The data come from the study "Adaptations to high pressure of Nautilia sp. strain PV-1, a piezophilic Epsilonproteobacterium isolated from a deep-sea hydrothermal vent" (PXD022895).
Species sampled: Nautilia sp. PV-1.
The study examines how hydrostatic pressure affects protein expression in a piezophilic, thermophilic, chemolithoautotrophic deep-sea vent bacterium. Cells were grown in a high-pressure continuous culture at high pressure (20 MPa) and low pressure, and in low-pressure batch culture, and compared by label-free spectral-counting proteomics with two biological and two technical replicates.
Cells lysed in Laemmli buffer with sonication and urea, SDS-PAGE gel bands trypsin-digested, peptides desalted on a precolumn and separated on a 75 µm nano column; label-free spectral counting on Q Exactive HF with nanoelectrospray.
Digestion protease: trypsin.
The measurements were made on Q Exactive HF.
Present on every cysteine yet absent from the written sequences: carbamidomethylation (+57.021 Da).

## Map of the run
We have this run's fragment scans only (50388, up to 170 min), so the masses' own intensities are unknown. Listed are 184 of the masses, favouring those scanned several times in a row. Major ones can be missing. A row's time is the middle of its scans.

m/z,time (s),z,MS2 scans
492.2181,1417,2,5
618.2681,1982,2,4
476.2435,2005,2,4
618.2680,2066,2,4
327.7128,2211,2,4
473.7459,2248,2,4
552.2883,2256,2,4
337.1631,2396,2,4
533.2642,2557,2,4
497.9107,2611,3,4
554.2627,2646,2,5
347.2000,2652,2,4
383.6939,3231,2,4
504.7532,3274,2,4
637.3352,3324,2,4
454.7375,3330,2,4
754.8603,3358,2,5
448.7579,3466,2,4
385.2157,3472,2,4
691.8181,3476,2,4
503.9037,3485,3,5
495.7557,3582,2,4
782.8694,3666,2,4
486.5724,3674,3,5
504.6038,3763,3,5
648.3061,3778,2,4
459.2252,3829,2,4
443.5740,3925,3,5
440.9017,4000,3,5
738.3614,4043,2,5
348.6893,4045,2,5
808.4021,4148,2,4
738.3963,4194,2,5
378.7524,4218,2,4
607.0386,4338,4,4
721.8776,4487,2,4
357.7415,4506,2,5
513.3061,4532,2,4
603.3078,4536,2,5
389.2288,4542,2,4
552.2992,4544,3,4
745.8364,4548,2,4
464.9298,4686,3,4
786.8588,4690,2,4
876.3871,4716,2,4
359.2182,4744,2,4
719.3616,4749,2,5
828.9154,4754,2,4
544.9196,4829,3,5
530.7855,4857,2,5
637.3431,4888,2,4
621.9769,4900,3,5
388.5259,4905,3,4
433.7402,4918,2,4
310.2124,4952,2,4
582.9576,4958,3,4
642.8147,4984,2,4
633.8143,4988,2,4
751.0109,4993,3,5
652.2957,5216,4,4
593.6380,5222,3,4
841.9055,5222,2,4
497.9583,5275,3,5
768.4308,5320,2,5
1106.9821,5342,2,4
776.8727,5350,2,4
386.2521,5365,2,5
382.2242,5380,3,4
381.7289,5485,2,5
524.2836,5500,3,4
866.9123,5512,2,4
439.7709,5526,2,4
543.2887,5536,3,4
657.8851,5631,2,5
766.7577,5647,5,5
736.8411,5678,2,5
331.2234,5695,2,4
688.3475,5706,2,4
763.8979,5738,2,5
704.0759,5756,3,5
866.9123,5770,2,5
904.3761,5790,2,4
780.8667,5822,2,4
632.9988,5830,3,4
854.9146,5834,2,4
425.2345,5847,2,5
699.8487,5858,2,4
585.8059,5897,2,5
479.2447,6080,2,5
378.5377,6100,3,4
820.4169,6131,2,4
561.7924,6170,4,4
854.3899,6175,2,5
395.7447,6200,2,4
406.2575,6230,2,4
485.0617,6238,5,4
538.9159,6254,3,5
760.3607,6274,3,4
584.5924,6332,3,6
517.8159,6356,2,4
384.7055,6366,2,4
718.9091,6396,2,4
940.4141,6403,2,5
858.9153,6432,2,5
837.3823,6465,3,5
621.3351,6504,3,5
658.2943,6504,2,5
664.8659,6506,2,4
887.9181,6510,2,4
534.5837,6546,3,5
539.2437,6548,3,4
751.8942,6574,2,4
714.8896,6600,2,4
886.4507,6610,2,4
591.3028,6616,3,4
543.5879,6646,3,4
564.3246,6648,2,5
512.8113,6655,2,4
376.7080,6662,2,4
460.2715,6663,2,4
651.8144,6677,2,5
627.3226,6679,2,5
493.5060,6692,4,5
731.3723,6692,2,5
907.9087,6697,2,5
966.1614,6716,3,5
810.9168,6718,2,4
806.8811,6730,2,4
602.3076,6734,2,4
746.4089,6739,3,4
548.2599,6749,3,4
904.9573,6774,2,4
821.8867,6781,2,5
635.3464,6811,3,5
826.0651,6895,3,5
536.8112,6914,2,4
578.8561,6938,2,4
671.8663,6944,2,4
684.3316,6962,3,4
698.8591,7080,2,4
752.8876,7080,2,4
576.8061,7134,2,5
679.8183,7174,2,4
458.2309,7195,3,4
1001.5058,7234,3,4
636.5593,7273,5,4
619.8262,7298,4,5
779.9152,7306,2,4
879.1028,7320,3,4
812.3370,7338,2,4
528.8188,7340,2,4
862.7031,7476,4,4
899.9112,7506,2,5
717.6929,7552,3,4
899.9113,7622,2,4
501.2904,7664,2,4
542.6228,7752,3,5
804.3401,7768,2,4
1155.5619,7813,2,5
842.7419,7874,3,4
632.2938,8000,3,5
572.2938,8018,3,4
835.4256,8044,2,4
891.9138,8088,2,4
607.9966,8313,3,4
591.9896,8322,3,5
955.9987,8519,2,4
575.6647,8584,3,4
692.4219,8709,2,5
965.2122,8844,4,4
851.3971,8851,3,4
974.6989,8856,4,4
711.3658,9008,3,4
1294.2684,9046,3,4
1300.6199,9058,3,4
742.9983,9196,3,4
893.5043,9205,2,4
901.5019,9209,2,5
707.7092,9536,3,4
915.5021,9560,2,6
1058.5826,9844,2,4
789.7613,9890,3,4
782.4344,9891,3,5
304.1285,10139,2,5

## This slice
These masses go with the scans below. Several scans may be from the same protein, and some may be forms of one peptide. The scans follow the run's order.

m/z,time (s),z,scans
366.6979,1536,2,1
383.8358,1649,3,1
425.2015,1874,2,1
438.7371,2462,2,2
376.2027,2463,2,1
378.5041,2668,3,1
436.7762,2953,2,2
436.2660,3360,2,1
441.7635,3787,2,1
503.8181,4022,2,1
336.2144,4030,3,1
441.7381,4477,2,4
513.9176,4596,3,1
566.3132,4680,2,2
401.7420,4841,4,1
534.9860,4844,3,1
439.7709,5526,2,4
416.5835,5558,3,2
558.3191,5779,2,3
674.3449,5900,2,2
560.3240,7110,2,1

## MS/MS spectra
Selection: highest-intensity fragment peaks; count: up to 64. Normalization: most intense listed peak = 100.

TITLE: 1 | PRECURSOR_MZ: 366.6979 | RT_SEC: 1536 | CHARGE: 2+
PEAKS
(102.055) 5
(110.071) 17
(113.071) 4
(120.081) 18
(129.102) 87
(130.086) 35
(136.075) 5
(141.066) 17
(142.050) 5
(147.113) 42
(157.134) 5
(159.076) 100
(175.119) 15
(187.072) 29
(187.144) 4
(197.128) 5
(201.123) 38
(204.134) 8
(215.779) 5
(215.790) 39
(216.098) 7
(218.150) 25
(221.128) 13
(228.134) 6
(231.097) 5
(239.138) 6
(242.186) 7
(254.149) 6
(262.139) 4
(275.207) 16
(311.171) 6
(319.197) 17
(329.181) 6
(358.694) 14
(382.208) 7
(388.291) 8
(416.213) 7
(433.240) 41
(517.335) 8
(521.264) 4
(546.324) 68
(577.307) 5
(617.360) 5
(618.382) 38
Proposed sequence: DALNTAK
Posterior probability: 0.99
Protein: Signal recognition particle protein (ffh, B9L6B6, Nautilia profundicola)
Peak annotations: [(159.076, "a2"), (129.102, "y1-H2O"), (546.324, "y5"), (147.113, "y1"), (433.240, "y4"), (201.123, "y2-NH3"), (130.086, "y1-NH3"), (187.072, "b2"), (218.150, "y2"), (319.197, "y3"), (216.098, "NT internal"), (416.213, "y4-NH3"), (311.171, "LNT-H2O internal"), (329.181, "LNT internal"), (228.134, "LN internal"), (617.360, "y6")]

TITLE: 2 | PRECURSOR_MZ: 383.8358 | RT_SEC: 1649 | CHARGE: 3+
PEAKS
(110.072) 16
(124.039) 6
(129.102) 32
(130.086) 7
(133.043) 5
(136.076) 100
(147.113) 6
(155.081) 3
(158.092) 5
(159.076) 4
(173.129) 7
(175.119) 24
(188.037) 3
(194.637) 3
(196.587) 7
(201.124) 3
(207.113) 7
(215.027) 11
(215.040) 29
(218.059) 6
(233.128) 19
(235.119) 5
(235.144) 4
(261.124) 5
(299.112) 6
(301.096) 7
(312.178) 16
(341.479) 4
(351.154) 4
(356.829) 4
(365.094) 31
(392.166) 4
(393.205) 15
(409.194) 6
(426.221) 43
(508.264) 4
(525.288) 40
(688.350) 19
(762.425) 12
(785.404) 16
Proposed sequence: CGM[+15.9949]PYVNHR
Posterior probability: 0.99
Protein: Small ribosomal subunit protein uS2 (rpsB, B9L8B1, Nautilia profundicola)
Peak annotations: [(136.076, "imm Y"), (426.221, "y3"), (525.288, "y4"), (365.094, "b3"), (175.119, "y1"), (233.128, "PY-CO internal"), (688.350, "y5"), (312.178, "y2"), (110.072, "imm H"), (785.404, "y6"), (393.205, "y6++"), (301.096, "b3-CH4SO"), (218.059, "b2"), (409.194, "y3-NH3"), (133.043, "a1"), (261.124, "PY internal"), (158.092, "y1-NH3"), (508.264, "y4-NH3")]

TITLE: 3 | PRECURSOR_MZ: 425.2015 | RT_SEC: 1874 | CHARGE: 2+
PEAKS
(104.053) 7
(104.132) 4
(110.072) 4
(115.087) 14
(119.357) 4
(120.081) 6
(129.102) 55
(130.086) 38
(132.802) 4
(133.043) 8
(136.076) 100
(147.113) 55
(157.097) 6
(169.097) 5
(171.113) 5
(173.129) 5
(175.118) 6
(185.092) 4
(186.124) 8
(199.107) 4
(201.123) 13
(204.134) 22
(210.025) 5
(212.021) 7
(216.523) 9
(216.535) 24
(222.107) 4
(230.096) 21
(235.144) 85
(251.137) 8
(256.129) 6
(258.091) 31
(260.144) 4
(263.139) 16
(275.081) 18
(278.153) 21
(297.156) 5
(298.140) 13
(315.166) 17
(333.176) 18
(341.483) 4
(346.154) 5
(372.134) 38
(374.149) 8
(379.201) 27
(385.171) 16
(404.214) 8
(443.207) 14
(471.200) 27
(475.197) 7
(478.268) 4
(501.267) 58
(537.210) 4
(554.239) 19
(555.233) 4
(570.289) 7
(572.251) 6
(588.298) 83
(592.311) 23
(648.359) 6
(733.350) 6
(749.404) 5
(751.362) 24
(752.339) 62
Proposed sequence: PCNVTMK
Posterior probability: 0.99
Protein: Small ribosomal subunit protein uS2 (rpsB, B9L8B1, Nautilia profundicola)
Peak annotations: [(752.339, "y6"), (129.102, "y1-H2O"), (147.113, "y1"), (372.134, "b3"), (130.086, "y1-NH3"), (258.091, "b2"), (471.200, "b4"), (379.201, "y3"), (592.311, "y5"), (230.096, "a2"), (278.153, "y2"), (554.239, "b5-H2O"), (315.166, "NVT internal"), (443.207, "a4"), (374.149, "CNV internal"), (133.043, "imm C(cam)"), (104.053, "imm M"), (475.197, "CNVT internal"), (572.251, "b5"), (297.156, "NVT-H2O internal"), (478.268, "y4"), (260.144, "y2-H2O")]

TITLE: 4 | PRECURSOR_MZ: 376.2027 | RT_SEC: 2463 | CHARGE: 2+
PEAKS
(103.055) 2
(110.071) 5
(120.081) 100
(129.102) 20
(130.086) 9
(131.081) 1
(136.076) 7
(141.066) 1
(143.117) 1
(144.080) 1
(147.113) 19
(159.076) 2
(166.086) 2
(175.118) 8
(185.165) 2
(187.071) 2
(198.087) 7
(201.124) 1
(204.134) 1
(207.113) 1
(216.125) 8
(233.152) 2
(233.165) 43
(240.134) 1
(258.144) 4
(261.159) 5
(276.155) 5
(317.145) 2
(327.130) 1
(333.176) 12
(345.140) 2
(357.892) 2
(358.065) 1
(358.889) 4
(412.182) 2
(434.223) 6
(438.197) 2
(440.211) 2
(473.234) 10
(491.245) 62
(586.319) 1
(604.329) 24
Proposed sequence: FIGTGEK
Posterior probability: 0.99
Protein: Signal recognition particle protein (ffh, B9L6B6, Nautilia profundicola)
Peak annotations: [(120.081, "imm F"), (491.245, "y5"), (233.165, "a2"), (604.329, "y6"), (129.102, "y1-H2O"), (147.113, "y1"), (333.176, "y3"), (473.234, "y5-H2O"), (130.086, "y1-NH3"), (434.223, "y4"), (261.159, "b2"), (276.155, "y2"), (258.144, "y2-H2O"), (345.140, "GTGE internal"), (187.071, "GE internal"), (159.076, "GT internal"), (141.066, "GT-H2O internal"), (586.319, "y6-H2O"), (131.081, "GT-CO internal")]

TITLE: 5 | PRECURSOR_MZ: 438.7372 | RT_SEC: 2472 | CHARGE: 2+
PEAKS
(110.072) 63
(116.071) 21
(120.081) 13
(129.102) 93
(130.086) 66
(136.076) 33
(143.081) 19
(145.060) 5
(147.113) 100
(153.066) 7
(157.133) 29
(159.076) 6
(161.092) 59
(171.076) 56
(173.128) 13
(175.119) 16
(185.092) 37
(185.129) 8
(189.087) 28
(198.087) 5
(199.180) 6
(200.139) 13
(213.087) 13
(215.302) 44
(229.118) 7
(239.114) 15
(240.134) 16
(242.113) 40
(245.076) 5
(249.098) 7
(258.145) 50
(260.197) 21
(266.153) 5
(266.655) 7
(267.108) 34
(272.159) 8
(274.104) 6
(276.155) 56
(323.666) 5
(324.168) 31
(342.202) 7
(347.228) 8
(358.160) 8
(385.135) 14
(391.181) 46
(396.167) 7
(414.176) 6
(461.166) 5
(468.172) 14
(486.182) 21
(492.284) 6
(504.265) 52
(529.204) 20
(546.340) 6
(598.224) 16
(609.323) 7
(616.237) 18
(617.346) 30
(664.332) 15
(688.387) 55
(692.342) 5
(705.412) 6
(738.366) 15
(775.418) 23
Proposed sequence: TSAIIDEK
Posterior probability: 0.99
Protein: Signal recognition particle protein (ffh, B9L6B6, Nautilia profundicola)
Peak annotations: [(147.113, "y1"), (129.102, "y1-H2O"), (130.086, "y1-NH3"), (161.092, "a2"), (171.076, "b2-H2O"), (276.155, "y2"), (688.387, "y6"), (504.265, "y4"), (258.145, "y2-H2O"), (391.181, "y3"), (242.113, "b3-H2O"), (617.346, "y5"), (157.133, "AI-CO internal"), (189.087, "b2"), (775.418, "y7"), (185.129, "AI internal"), (358.160, "IDE internal"), (272.159, "SAI internal"), (229.118, "ID internal"), (342.202, "IID internal"), (159.076, "SA internal"), (245.076, "DE internal")]
Likely also present: HEFDSLK (2+), giving y2 260.197, b2 267.108, y3 347.228, b3 414.176, b4 529.204, y5 609.323, b5 616.237, y6 738.366

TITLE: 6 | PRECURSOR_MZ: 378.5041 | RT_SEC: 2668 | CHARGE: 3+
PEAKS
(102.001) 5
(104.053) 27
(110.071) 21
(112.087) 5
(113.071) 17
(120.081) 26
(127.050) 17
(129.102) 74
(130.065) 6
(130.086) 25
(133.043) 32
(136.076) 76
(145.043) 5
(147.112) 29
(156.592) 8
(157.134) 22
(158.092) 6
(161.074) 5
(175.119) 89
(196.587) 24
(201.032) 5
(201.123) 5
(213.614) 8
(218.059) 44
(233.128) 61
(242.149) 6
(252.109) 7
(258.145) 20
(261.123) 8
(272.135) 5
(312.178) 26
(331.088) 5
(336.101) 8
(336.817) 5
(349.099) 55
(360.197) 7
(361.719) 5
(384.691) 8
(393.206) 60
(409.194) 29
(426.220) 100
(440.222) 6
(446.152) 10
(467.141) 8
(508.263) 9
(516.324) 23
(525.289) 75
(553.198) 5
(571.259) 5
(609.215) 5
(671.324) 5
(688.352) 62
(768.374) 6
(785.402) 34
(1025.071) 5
Against scan 2, the neutral mass is about 16.00 Da lighter. The peaks in common include that scan's b2, y1, y2, y3, y4, y5, y6 and y6++. Moved by the same mass: scan 2's b3 to 349.099.
Proposed sequence: CGMPYVNHR
Posterior probability: 0.99
Protein: Small ribosomal subunit protein uS2 (rpsB, B9L8B1, Nautilia profundicola)
Peak annotations: [(426.220, "y3"), (175.119, "y1"), (136.076, "imm Y"), (525.289, "y4"), (688.352, "y5"), (233.128, "PY-CO internal"), (393.206, "y6++"), (349.099, "b3"), (218.059, "b2"), (785.402, "y6"), (133.043, "a1"), (409.194, "y3-NH3"), (104.053, "imm M"), (312.178, "y2"), (110.071, "imm H"), (446.152, "b4"), (508.263, "y4-NH3"), (261.123, "PY internal"), (213.614, "y3++"), (384.691, "y6-NH3++"), (156.592, "y2++"), (252.109, "NH internal"), (158.092, "y1-NH3"), (768.374, "y6-NH3"), (609.215, "b5"), (671.324, "y5-NH3"), (331.088, "b3-H2O"), (112.087, "imm R-NH3")]

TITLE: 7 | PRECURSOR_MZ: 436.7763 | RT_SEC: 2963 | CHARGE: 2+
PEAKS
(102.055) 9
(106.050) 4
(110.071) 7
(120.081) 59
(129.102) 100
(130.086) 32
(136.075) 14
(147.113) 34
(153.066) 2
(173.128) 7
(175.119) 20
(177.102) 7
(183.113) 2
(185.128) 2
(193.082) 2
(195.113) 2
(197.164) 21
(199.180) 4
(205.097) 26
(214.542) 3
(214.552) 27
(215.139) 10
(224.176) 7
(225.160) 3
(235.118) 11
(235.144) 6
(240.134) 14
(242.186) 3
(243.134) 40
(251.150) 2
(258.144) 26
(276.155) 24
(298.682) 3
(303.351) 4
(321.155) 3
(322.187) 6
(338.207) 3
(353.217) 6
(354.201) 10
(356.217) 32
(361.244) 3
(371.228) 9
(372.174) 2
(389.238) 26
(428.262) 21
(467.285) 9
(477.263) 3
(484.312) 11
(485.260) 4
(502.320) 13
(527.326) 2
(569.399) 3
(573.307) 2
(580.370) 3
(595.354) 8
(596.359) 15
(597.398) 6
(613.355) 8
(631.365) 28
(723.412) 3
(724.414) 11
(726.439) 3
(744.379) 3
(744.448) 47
Proposed sequence: KLEIIEK
Posterior probability: 0.99
Protein: Small ribosomal subunit protein uS2 (rpsB, B9L8B1, Nautilia profundicola)
Peak annotations: [(129.102, "y1-H2O"), (744.448, "y6"), (147.113, "y1"), (130.086, "y1-NH3"), (356.217, "LEI internal"), (631.365, "y5"), (258.144, "y2-H2O"), (389.238, "y3"), (276.155, "y2"), (428.262, "prec-NH3++"), (502.320, "y4"), (484.312, "b4"), (354.201, "b3-NH3"), (102.055, "imm E"), (371.228, "b3"), (467.285, "b4-NH3"), (613.355, "y5-H2O"), (224.176, "b2-H2O"), (353.217, "b3-H2O"), (597.398, "b5"), (485.260, "EIIE internal"), (569.399, "a5"), (726.439, "b6"), (242.186, "b2"), (225.160, "b2-NH3"), (580.370, "b5-NH3"), (338.207, "LEI-H2O internal")]

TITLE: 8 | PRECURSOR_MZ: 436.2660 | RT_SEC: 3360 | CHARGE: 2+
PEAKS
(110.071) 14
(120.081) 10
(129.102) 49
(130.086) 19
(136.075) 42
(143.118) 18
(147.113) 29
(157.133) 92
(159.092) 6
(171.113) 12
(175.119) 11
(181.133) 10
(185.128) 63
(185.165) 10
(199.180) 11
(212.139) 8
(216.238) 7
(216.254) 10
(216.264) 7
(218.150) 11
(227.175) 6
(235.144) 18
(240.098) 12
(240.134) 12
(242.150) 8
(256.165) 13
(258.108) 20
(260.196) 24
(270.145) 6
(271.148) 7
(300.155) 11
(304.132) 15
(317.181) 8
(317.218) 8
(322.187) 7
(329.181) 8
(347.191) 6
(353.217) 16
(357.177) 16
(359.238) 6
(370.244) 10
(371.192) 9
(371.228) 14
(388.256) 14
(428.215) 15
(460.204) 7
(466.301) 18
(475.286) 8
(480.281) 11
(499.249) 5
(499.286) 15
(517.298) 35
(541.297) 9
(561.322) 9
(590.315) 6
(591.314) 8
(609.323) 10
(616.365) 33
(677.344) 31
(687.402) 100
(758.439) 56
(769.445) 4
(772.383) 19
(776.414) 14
Proposed sequence: LAAVEQLK
Posterior probability: 0.99
Protein: Signal recognition particle protein (ffh, B9L6B6, Nautilia profundicola)
Peak annotations: [(687.402, "y6"), (157.133, "a2"), (185.128, "b2"), (758.439, "y7"), (129.102, "y1-H2O"), (517.298, "y4"), (616.365, "y5"), (147.113, "y1"), (260.196, "y2"), (258.108, "EQ internal"), (130.086, "y1-NH3"), (143.118, "AV-CO internal"), (357.177, "VEQ internal"), (428.215, "AVEQ internal"), (499.286, "y4-H2O"), (371.228, "y3-NH3"), (388.256, "y3"), (256.165, "b3"), (240.098, "EQ-H2O internal"), (171.113, "AV internal"), (300.155, "AVE internal"), (370.244, "y3-H2O"), (371.192, "EQL internal"), (242.150, "QL internal")]
Likely also present: M[+15.9949]GVLLVSDKEAK (3+), giving y2 218.150, b3 304.132, y3 347.191, y4 475.286, y5 590.315, y6 677.344, y7 776.414

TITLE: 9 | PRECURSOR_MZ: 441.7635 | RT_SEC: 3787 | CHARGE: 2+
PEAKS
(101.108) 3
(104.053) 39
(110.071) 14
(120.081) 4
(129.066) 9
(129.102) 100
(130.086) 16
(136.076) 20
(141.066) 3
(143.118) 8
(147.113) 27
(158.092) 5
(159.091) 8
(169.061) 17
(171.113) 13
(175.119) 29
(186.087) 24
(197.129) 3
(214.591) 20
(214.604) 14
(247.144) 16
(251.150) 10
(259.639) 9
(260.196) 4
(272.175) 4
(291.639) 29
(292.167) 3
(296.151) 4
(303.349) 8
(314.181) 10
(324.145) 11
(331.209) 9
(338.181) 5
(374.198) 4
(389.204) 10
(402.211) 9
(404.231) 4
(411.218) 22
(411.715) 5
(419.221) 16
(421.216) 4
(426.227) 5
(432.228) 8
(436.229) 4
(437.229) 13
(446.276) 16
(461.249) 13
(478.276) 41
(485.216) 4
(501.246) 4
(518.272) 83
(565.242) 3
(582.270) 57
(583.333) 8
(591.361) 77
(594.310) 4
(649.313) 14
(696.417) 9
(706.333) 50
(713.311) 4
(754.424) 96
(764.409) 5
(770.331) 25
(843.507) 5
Proposed sequence: KYIFGVR
Posterior probability: 0.99
Protein: Small ribosomal subunit protein uS2 (rpsB, B9L8B1, Nautilia profundicola)
Peak annotations: [(754.424, "y6"), (591.361, "y5"), (478.276, "y4"), (175.119, "y1"), (136.076, "imm Y"), (461.249, "y4-NH3"), (314.181, "y3-NH3"), (331.209, "y3"), (158.092, "y1-NH3"), (120.081, "imm F"), (292.167, "b2"), (101.108, "a1")]
Likely also present: LGMPM[+15.9949]YR (2+), giving b2 171.113, y2 338.181, y3 485.216, y4 582.270, y5 713.311, y6 770.331

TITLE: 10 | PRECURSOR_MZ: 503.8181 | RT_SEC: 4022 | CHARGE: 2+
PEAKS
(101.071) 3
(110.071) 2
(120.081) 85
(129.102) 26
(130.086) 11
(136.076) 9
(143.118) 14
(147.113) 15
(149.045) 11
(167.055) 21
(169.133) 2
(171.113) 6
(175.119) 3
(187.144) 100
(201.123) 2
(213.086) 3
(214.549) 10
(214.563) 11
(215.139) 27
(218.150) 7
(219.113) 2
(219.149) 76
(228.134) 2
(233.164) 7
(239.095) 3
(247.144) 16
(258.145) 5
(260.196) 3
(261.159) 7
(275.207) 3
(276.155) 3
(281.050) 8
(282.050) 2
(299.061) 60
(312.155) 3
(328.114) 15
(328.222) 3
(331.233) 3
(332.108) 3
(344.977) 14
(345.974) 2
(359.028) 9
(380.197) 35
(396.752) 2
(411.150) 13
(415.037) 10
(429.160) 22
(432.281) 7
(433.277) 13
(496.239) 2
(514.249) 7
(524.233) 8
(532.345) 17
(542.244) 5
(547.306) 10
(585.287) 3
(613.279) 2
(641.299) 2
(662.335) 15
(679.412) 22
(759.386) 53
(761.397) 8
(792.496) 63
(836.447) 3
Proposed sequence: TILFVGTKK
Posterior probability: 0.99
Protein: Small ribosomal subunit protein uS2 (rpsB, B9L8B1, Nautilia profundicola)
Peak annotations: [(187.144, "a2"), (120.081, "imm F"), (792.496, "y7"), (215.139, "b2"), (129.102, "y1-H2O"), (679.412, "y6"), (532.345, "y5"), (147.113, "y1"), (433.277, "y4"), (130.086, "y1-NH3"), (258.145, "VGT internal"), (328.222, "b3"), (275.207, "y2"), (396.752, "y7++")]
Likely also present: VFPDDTIAK (2+), giving y2 218.150, b2 247.144, y3 331.233, y4 432.281, y5 547.306, y6 662.335, y7 759.386

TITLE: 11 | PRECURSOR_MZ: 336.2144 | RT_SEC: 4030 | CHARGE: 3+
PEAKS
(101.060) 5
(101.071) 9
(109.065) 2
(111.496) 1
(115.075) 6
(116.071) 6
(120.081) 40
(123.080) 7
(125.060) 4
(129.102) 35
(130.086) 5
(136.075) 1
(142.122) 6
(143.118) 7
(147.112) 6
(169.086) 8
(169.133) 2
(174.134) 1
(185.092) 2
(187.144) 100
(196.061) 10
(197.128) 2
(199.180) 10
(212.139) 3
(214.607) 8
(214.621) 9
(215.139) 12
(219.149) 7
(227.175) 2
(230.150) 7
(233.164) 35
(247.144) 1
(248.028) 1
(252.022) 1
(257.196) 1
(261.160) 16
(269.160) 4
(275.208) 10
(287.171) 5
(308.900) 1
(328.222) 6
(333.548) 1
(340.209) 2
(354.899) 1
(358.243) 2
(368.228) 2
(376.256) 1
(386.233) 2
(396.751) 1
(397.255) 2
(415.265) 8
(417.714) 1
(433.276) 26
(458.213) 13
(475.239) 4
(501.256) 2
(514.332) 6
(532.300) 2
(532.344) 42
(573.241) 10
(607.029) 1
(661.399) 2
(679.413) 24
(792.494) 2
Same neutral mass as scan 10, at another charge and at about the same time. Recurring here: that scan's b3, y1, y2, y4, y5, y6, y7 and y7++.
Proposed sequence: TILFVGTKK
Posterior probability: 0.99
Protein: Small ribosomal subunit protein uS2 (rpsB, B9L8B1, Nautilia profundicola)
Peak annotations: [(187.144, "a2"), (532.344, "y5"), (120.081, "imm F"), (233.164, "LF-CO internal"), (129.102, "y1-H2O"), (433.276, "y4"), (679.413, "y6"), (261.160, "LF internal"), (215.139, "b2"), (199.180, "IL-CO internal"), (275.208, "y2"), (415.265, "y4-H2O"), (219.149, "FV-CO internal"), (230.150, "TK internal"), (147.112, "y1"), (328.222, "b3"), (514.332, "y5-H2O"), (130.086, "y1-NH3"), (287.171, "GTK internal"), (269.160, "GTK-H2O internal"), (212.139, "TK-H2O internal"), (661.399, "y6-H2O"), (792.494, "y7"), (340.209, "y6++"), (197.128, "b2-H2O"), (358.243, "y3-H2O"), (227.175, "IL internal"), (396.751, "y7++"), (247.144, "FV internal"), (376.256, "y3"), (257.196, "y2-H2O")]

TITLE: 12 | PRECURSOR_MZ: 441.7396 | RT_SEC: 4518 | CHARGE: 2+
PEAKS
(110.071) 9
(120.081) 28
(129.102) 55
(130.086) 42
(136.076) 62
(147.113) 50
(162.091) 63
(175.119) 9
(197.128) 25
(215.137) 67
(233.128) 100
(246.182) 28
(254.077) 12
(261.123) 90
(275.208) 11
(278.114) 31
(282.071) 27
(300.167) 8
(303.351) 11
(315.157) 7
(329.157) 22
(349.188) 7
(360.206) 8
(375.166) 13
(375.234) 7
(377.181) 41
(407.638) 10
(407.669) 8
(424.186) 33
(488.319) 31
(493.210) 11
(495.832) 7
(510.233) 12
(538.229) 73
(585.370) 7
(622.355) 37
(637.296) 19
Proposed sequence: [+26.0157]-YAYNVVK
Posterior probability: 0.90
Protein: Small ribosomal subunit protein uS2 (rpsB, B9L8B1, Nautilia profundicola)
Peak annotations: [(233.128, "a2"), (261.123, "b2"), (538.229, "b4"), (162.091, "a1"), (136.076, "imm Y"), (129.102, "y1-H2O"), (147.113, "y1"), (130.086, "y1-NH3"), (377.181, "YNV internal"), (622.355, "y5"), (424.186, "b3"), (278.114, "YN internal"), (246.182, "y2"), (637.296, "b5"), (510.233, "a4")]

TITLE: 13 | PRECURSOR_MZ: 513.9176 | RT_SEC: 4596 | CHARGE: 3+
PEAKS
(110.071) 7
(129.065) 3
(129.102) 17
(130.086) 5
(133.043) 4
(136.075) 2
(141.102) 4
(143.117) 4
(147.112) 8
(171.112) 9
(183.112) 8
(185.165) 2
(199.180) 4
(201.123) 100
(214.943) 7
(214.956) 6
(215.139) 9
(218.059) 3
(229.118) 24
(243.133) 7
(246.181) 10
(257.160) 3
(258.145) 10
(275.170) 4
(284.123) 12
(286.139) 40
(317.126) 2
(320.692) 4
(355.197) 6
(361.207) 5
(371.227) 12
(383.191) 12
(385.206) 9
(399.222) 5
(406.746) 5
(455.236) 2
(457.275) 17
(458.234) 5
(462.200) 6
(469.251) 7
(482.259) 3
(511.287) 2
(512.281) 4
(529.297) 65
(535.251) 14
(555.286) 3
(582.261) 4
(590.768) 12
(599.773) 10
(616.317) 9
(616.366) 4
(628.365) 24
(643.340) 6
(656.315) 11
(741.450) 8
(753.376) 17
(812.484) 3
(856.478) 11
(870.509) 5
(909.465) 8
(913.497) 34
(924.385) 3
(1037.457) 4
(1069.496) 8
Proposed sequence: DLLECGVHFGHQK
Posterior probability: 0.99
Protein: Small ribosomal subunit protein uS2 (rpsB, B9L8B1, Nautilia profundicola)
Peak annotations: [(201.123, "a2"), (229.118, "b2"), (753.376, "y6"), (129.102, "y1-H2O"), (535.251, "y9++"), (590.768, "y10-H2O++"), (656.315, "y11++"), (258.145, "y2-NH3"), (599.773, "y10++"), (616.317, "y5"), (147.112, "y1"), (909.465, "y8"), (1069.496, "y9"), (110.071, "imm H"), (469.251, "y4"), (130.086, "y1-NH3"), (275.170, "y2"), (133.043, "imm C(cam)"), (257.160, "y2-H2O"), (455.236, "y8++"), (317.126, "CGV internal")]

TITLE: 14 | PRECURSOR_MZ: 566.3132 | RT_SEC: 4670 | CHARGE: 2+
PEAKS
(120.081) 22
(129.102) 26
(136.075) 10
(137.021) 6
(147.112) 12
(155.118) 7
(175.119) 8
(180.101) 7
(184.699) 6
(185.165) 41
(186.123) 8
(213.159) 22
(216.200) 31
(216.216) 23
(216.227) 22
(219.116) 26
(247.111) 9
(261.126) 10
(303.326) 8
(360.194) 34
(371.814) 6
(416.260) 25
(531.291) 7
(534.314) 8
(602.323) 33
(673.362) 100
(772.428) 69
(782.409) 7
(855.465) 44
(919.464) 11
Proposed sequence: VLM[+15.9949]VAADLQR
Posterior probability: 0.99
Protein: Signal recognition particle protein (ffh, B9L6B6, Nautilia profundicola)
Peak annotations: [(673.362, "y6"), (772.428, "y7"), (855.465, "y8-CH4SO"), (185.165, "a2"), (360.194, "b3"), (602.323, "y5"), (219.116, "M[+15.9949]V-CO internal"), (416.260, "y3"), (213.159, "b2"), (919.464, "y8"), (261.126, "LM[+15.9949] internal"), (247.111, "M[+15.9949]V internal"), (534.314, "prec-CH4SO++"), (175.119, "y1"), (531.291, "y4")]

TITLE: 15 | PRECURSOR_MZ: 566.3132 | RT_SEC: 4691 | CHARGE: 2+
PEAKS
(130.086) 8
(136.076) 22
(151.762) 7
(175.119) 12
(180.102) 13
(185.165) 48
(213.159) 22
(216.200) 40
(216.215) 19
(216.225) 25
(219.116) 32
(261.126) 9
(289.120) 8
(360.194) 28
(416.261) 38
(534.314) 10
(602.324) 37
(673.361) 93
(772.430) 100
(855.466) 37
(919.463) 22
The same precursor as scan 14 and at about the same time. Recurring here: that scan's b2, b3, y1, y3, y5, y6, y7 and y8.
Proposed sequence: VLM[+15.9949]VAADLQR
Posterior probability: 0.99
Protein: Signal recognition particle protein (ffh, B9L6B6, Nautilia profundicola)
Peak annotations: [(772.430, "y7"), (673.361, "y6"), (185.165, "a2"), (416.261, "y3"), (602.324, "y5"), (855.466, "y8-CH4SO"), (360.194, "b3"), (213.159, "b2"), (919.463, "y8"), (175.119, "y1"), (534.314, "prec-CH4SO++"), (261.126, "LM[+15.9949] internal")]

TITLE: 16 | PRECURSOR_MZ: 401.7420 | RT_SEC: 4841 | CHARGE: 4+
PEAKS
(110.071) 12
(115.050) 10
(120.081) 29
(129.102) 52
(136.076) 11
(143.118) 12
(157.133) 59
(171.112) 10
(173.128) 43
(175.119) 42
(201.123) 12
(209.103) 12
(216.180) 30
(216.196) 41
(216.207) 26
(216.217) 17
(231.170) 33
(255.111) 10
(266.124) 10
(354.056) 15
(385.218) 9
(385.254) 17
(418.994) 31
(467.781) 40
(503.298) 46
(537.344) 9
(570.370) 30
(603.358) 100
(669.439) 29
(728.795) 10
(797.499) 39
Proposed sequence: GGVALSIAHQVGKPLR picked at isotope +1
Posterior probability: 0.99
Protein: Signal recognition particle protein (ffh, B9L6B6, Nautilia profundicola)
Peak annotations: [(603.358, "y11++"), (503.298, "y9++"), (173.128, "LS-CO internal"), (175.119, "y1"), (467.781, "y8++"), (797.499, "y7"), (570.370, "y5"), (669.439, "y6"), (385.254, "y3"), (209.103, "AH internal"), (201.123, "LS internal"), (110.071, "imm H"), (143.118, "VA-CO internal"), (171.112, "VA internal"), (115.050, "b2"), (266.124, "HQ internal")]

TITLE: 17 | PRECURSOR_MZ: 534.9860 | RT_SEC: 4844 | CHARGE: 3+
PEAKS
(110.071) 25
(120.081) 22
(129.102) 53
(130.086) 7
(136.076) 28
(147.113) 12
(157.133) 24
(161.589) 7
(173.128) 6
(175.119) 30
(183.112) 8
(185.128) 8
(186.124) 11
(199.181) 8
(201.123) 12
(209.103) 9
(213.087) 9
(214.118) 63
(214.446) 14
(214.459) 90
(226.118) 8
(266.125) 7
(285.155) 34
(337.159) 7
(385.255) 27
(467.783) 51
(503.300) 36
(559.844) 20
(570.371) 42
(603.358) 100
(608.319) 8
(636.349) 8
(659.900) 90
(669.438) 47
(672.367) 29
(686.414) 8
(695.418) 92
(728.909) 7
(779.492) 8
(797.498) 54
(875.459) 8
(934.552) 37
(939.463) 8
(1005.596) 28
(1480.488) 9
Proposed sequence: GGVALSIAHQVGKPLR
Posterior probability: 0.99
Protein: Signal recognition particle protein (ffh, B9L6B6, Nautilia profundicola)
Peak annotations: [(603.358, "y11++"), (695.418, "y13++"), (659.900, "y12++"), (214.118, "b3"), (797.498, "y7"), (467.783, "y8++"), (669.438, "y6"), (570.371, "y5"), (934.552, "y8"), (503.300, "y9++"), (285.155, "b4"), (175.119, "y1"), (1005.596, "y9"), (385.255, "y3"), (110.071, "imm H"), (157.133, "AL-CO internal"), (559.844, "y10++"), (201.123, "LS internal"), (186.124, "a3"), (209.103, "AH internal"), (686.414, "y13-H2O++"), (185.128, "AL internal"), (183.112, "LS-H2O internal"), (266.125, "HQ internal"), (337.159, "AHQ internal"), (173.128, "LS-CO internal")]

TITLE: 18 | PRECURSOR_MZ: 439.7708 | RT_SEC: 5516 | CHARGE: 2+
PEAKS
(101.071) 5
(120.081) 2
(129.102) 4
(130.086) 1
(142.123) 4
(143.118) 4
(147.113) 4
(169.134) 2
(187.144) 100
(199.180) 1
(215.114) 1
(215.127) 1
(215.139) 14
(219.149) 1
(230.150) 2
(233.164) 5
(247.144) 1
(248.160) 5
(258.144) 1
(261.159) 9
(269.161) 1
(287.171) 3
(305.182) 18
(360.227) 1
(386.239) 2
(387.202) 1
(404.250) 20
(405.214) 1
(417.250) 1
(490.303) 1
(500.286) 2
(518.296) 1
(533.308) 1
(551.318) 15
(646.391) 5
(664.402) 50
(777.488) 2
Compared with scan 11, the neutral mass is about 128.09 Da lighter. Shared peaks include that scan's b2 and y1. Shifted by that mass: scan 11's y3 to 248.160 (y2 here), y4 to 305.182 (y3 here), y5 to 404.250 (y4 here), y6 to 551.318 (y5 here), y7 to 664.402 (y6 here).
Proposed sequence: TILFVGTK
Posterior probability: 0.99
Protein: Small ribosomal subunit protein uS2 (rpsB, B9L8B1, Nautilia profundicola)
Peak annotations: [(187.144, "a2"), (664.402, "y6"), (404.250, "y4"), (305.182, "y3"), (551.318, "y5"), (215.139, "b2"), (261.159, "LF internal"), (233.164, "LF-CO internal"), (248.160, "y2"), (646.391, "y6-H2O"), (147.113, "y1"), (129.102, "y1-H2O"), (287.171, "y3-H2O"), (120.081, "imm F"), (777.488, "y7"), (230.150, "y2-H2O"), (386.239, "y4-H2O"), (130.086, "y1-NH3"), (360.227, "LFV internal"), (219.149, "FV-CO internal"), (247.144, "FV internal"), (258.144, "VGT internal"), (417.250, "LFVG internal"), (405.214, "FVGT internal"), (533.308, "y5-H2O")]

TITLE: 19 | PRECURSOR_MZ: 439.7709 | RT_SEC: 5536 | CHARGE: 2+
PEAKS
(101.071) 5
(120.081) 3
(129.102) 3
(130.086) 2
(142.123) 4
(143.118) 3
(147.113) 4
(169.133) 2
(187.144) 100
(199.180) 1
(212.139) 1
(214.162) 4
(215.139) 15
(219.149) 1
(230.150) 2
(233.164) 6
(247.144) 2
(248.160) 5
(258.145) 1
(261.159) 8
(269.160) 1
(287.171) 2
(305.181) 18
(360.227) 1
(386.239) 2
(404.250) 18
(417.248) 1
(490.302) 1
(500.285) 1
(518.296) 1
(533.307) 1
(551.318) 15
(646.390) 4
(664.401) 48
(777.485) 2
Same precursor as scan 18 and at about the same time. The peaks in common include scan 18's b2, y1, y2, y3, y4, y5, y6 and y7.
Proposed sequence: TILFVGTK
Posterior probability: 0.99
Protein: Small ribosomal subunit protein uS2 (rpsB, B9L8B1, Nautilia profundicola)
Peak annotations: [(187.144, "a2"), (664.401, "y6"), (305.181, "y3"), (404.250, "y4"), (551.318, "y5"), (215.139, "b2"), (261.159, "LF internal"), (233.164, "LF-CO internal"), (248.160, "y2"), (646.390, "y6-H2O"), (147.113, "y1"), (129.102, "y1-H2O"), (120.081, "imm F"), (230.150, "y2-H2O"), (386.239, "y4-H2O"), (287.171, "y3-H2O"), (777.485, "y7"), (130.086, "y1-NH3"), (247.144, "FV internal"), (360.227, "LFV internal"), (219.149, "FV-CO internal"), (258.145, "VGT internal"), (533.307, "y5-H2O"), (417.248, "LFVG internal")]

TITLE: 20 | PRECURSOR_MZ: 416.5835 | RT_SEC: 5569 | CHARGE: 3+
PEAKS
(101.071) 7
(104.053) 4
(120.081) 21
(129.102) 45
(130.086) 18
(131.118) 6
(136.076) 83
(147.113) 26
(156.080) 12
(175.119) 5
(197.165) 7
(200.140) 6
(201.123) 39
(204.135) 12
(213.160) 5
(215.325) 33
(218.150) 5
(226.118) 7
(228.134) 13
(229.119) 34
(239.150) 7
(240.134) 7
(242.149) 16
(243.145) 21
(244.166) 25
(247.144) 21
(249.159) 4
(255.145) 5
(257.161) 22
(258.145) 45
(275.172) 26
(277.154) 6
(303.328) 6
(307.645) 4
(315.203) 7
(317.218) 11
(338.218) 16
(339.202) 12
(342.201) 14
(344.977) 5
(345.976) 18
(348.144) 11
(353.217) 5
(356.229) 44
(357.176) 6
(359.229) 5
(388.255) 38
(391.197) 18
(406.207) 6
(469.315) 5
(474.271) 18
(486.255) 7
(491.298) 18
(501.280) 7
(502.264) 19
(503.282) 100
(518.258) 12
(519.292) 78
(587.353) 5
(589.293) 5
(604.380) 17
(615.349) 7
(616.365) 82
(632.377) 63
Proposed sequence: KNIYIIDLQK
Posterior probability: 0.99
Protein: Small ribosomal subunit protein uS2 (rpsB, B9L8B1, Nautilia profundicola)
Peak annotations: [(503.282, "y4"), (136.076, "imm Y"), (616.365, "y5"), (519.292, "b4"), (632.377, "b5"), (129.102, "y1-H2O"), (258.145, "y2-NH3"), (356.229, "b3"), (201.123, "ID-CO internal"), (388.255, "y3"), (229.119, "ID internal"), (275.172, "y2"), (147.113, "y1"), (257.161, "y2-H2O"), (243.145, "b2"), (502.264, "b4-NH3"), (491.298, "a4"), (391.197, "NIY internal"), (130.086, "y1-NH3"), (604.380, "a5"), (242.149, "LQ internal"), (338.218, "b3-H2O"), (342.201, "IID internal"), (228.134, "NI internal"), (339.202, "b3-NH3"), (615.349, "b5-NH3"), (501.280, "b4-H2O"), (101.071, "imm Q"), (486.255, "y4-NH3"), (226.118, "b2-NH3"), (357.176, "DLQ internal"), (200.140, "NI-CO internal"), (277.154, "IY internal"), (249.159, "IY-CO internal")]

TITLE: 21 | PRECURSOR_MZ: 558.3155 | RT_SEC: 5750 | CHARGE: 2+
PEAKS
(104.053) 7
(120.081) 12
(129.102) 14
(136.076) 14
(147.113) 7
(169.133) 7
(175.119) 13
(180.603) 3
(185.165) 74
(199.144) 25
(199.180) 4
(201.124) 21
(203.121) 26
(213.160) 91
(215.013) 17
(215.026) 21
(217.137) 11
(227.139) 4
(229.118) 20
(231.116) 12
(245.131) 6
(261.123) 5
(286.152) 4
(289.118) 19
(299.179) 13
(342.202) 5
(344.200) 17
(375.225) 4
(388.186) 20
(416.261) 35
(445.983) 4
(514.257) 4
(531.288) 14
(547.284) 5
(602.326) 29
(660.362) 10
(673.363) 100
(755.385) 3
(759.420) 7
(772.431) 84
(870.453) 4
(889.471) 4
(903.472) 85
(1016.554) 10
Relative to scan 14, the neutral mass is about 16.00 Da lighter. Recurring here: scan 14's b2, y1, y3, y4, y5, y6 and y7. Shifted by that mass: scan 14's b3 to 344.200, y8 to 903.472.
Proposed sequence: VLMVAADLQR
Posterior probability: 0.99
Protein: Signal recognition particle protein (ffh, B9L6B6, Nautilia profundicola)
Peak annotations: [(673.363, "y6"), (213.160, "b2"), (903.472, "y8"), (772.431, "y7"), (185.165, "a2"), (416.261, "y3"), (602.326, "y5"), (203.121, "MV-CO internal"), (201.124, "DL-CO internal"), (229.118, "DL internal"), (344.200, "b3"), (531.288, "y4"), (175.119, "y1"), (231.116, "MV internal"), (217.137, "LM-CO internal"), (1016.554, "y9"), (104.053, "imm M"), (245.131, "LM internal"), (514.257, "y4-NH3"), (286.152, "y2-NH3")]

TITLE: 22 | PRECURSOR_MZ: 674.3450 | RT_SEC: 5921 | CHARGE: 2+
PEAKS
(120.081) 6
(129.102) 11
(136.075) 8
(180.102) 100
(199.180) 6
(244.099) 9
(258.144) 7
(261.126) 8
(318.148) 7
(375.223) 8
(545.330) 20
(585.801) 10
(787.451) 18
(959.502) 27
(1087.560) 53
Proposed sequence: IM[+15.9949]GAGDIEGLVEK
Posterior probability: 0.99
Protein: Signal recognition particle protein (ffh, B9L6B6, Nautilia profundicola)
Peak annotations: [(1087.560, "y11"), (959.502, "y9"), (545.330, "y5"), (787.451, "y7"), (129.102, "y1-H2O"), (261.126, "b2"), (375.223, "y3"), (318.148, "b3"), (258.144, "y2-H2O")]

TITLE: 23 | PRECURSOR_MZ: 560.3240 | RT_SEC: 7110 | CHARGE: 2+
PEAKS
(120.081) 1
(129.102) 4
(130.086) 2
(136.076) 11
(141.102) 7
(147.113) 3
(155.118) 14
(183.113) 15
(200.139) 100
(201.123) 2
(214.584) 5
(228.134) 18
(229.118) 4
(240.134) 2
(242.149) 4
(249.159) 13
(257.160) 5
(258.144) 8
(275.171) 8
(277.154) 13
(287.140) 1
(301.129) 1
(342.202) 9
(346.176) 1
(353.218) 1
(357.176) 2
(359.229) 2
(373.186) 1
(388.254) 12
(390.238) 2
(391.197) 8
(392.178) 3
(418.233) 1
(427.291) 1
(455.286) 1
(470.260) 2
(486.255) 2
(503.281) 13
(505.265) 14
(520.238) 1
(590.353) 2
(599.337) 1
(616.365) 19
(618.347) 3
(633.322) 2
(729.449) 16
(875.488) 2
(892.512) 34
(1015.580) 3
Compared with scan 20, the neutral mass is about 128.10 Da lighter. Shared peaks include that scan's y1, y2, y3, y4 and y5. Moved by the same mass: scan 20's b3 to 228.134 (b2 here), b4 to 391.197 (b3 here).
Proposed sequence: NIYIIDLQK
Posterior probability: 0.99
Protein: Small ribosomal subunit protein uS2 (rpsB, B9L8B1, Nautilia profundicola)
Peak annotations: [(200.139, "a2"), (892.512, "y7"), (616.365, "y5"), (228.134, "b2"), (729.449, "y6"), (505.265, "YIID internal"), (249.159, "IY-CO internal"), (277.154, "IY internal"), (503.281, "y4"), (388.254, "y3"), (136.076, "imm Y"), (342.202, "IID internal"), (391.197, "b3"), (275.171, "y2"), (258.144, "y2-NH3"), (257.160, "y2-H2O"), (129.102, "y1-H2O"), (242.149, "LQ internal"), (229.118, "ID internal"), (147.113, "y1"), (357.176, "DLQ internal"), (201.123, "ID-CO internal"), (390.238, "IYI internal"), (130.086, "y1-NH3"), (486.255, "y4-NH3"), (470.260, "IDLQ internal"), (875.488, "y7-NH3"), (455.286, "IIDL internal"), (373.186, "b3-H2O"), (599.337, "y5-NH3")]

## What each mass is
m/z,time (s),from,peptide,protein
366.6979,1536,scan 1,DALNTAK,ffh
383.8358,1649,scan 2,CGM[+15.9949]PYVNHR,rpsB
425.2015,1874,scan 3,PCNVTMK,rpsB
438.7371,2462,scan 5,TSAIIDEK,ffh
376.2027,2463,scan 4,FIGTGEK,ffh
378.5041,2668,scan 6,CGMPYVNHR,rpsB
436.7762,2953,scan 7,KLEIIEK,rpsB
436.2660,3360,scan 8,LAAVEQLK,ffh
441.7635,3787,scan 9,KYIFGVR,rpsB
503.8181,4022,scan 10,TILFVGTKK,rpsB
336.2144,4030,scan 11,TILFVGTKK,rpsB
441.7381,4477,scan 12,[+26.0157]-YAYNVVK,rpsB
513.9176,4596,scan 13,DLLECGVHFGHQK,rpsB
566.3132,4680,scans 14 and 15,VLM[+15.9949]VAADLQR,ffh
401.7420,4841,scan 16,GGVALSIAHQVGKPLR picked at isotope +1,ffh
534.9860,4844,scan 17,GGVALSIAHQVGKPLR,ffh
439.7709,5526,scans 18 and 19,TILFVGTK,rpsB
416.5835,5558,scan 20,KNIYIIDLQK,rpsB
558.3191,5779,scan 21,VLMVAADLQR,ffh
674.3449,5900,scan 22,IM[+15.9949]GAGDIEGLVEK,ffh
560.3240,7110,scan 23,NIYIIDLQK,rpsB

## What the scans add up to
- Scans 1, 4, 5, 8, 14, 15, 16, 17, 21 and 22: 7 peptides of Signal recognition particle protein (ffh, B9L6B6, Nautilia profundicola). These scans cover residues 126-143, 222-228, 250-272 and 288-308 of its 449 residues.
- Scans 2, 3, 6, 7, 9, 10, 11, 12, 13, 18, 19, 20 and 23: 10 peptides of Small ribosomal subunit protein uS2 (rpsB, B9L8B1, Nautilia profundicola). These scans cover residues 2-21, 30-46, 53-59, 67-75, 88-96 and 114-120 of its 279 residues.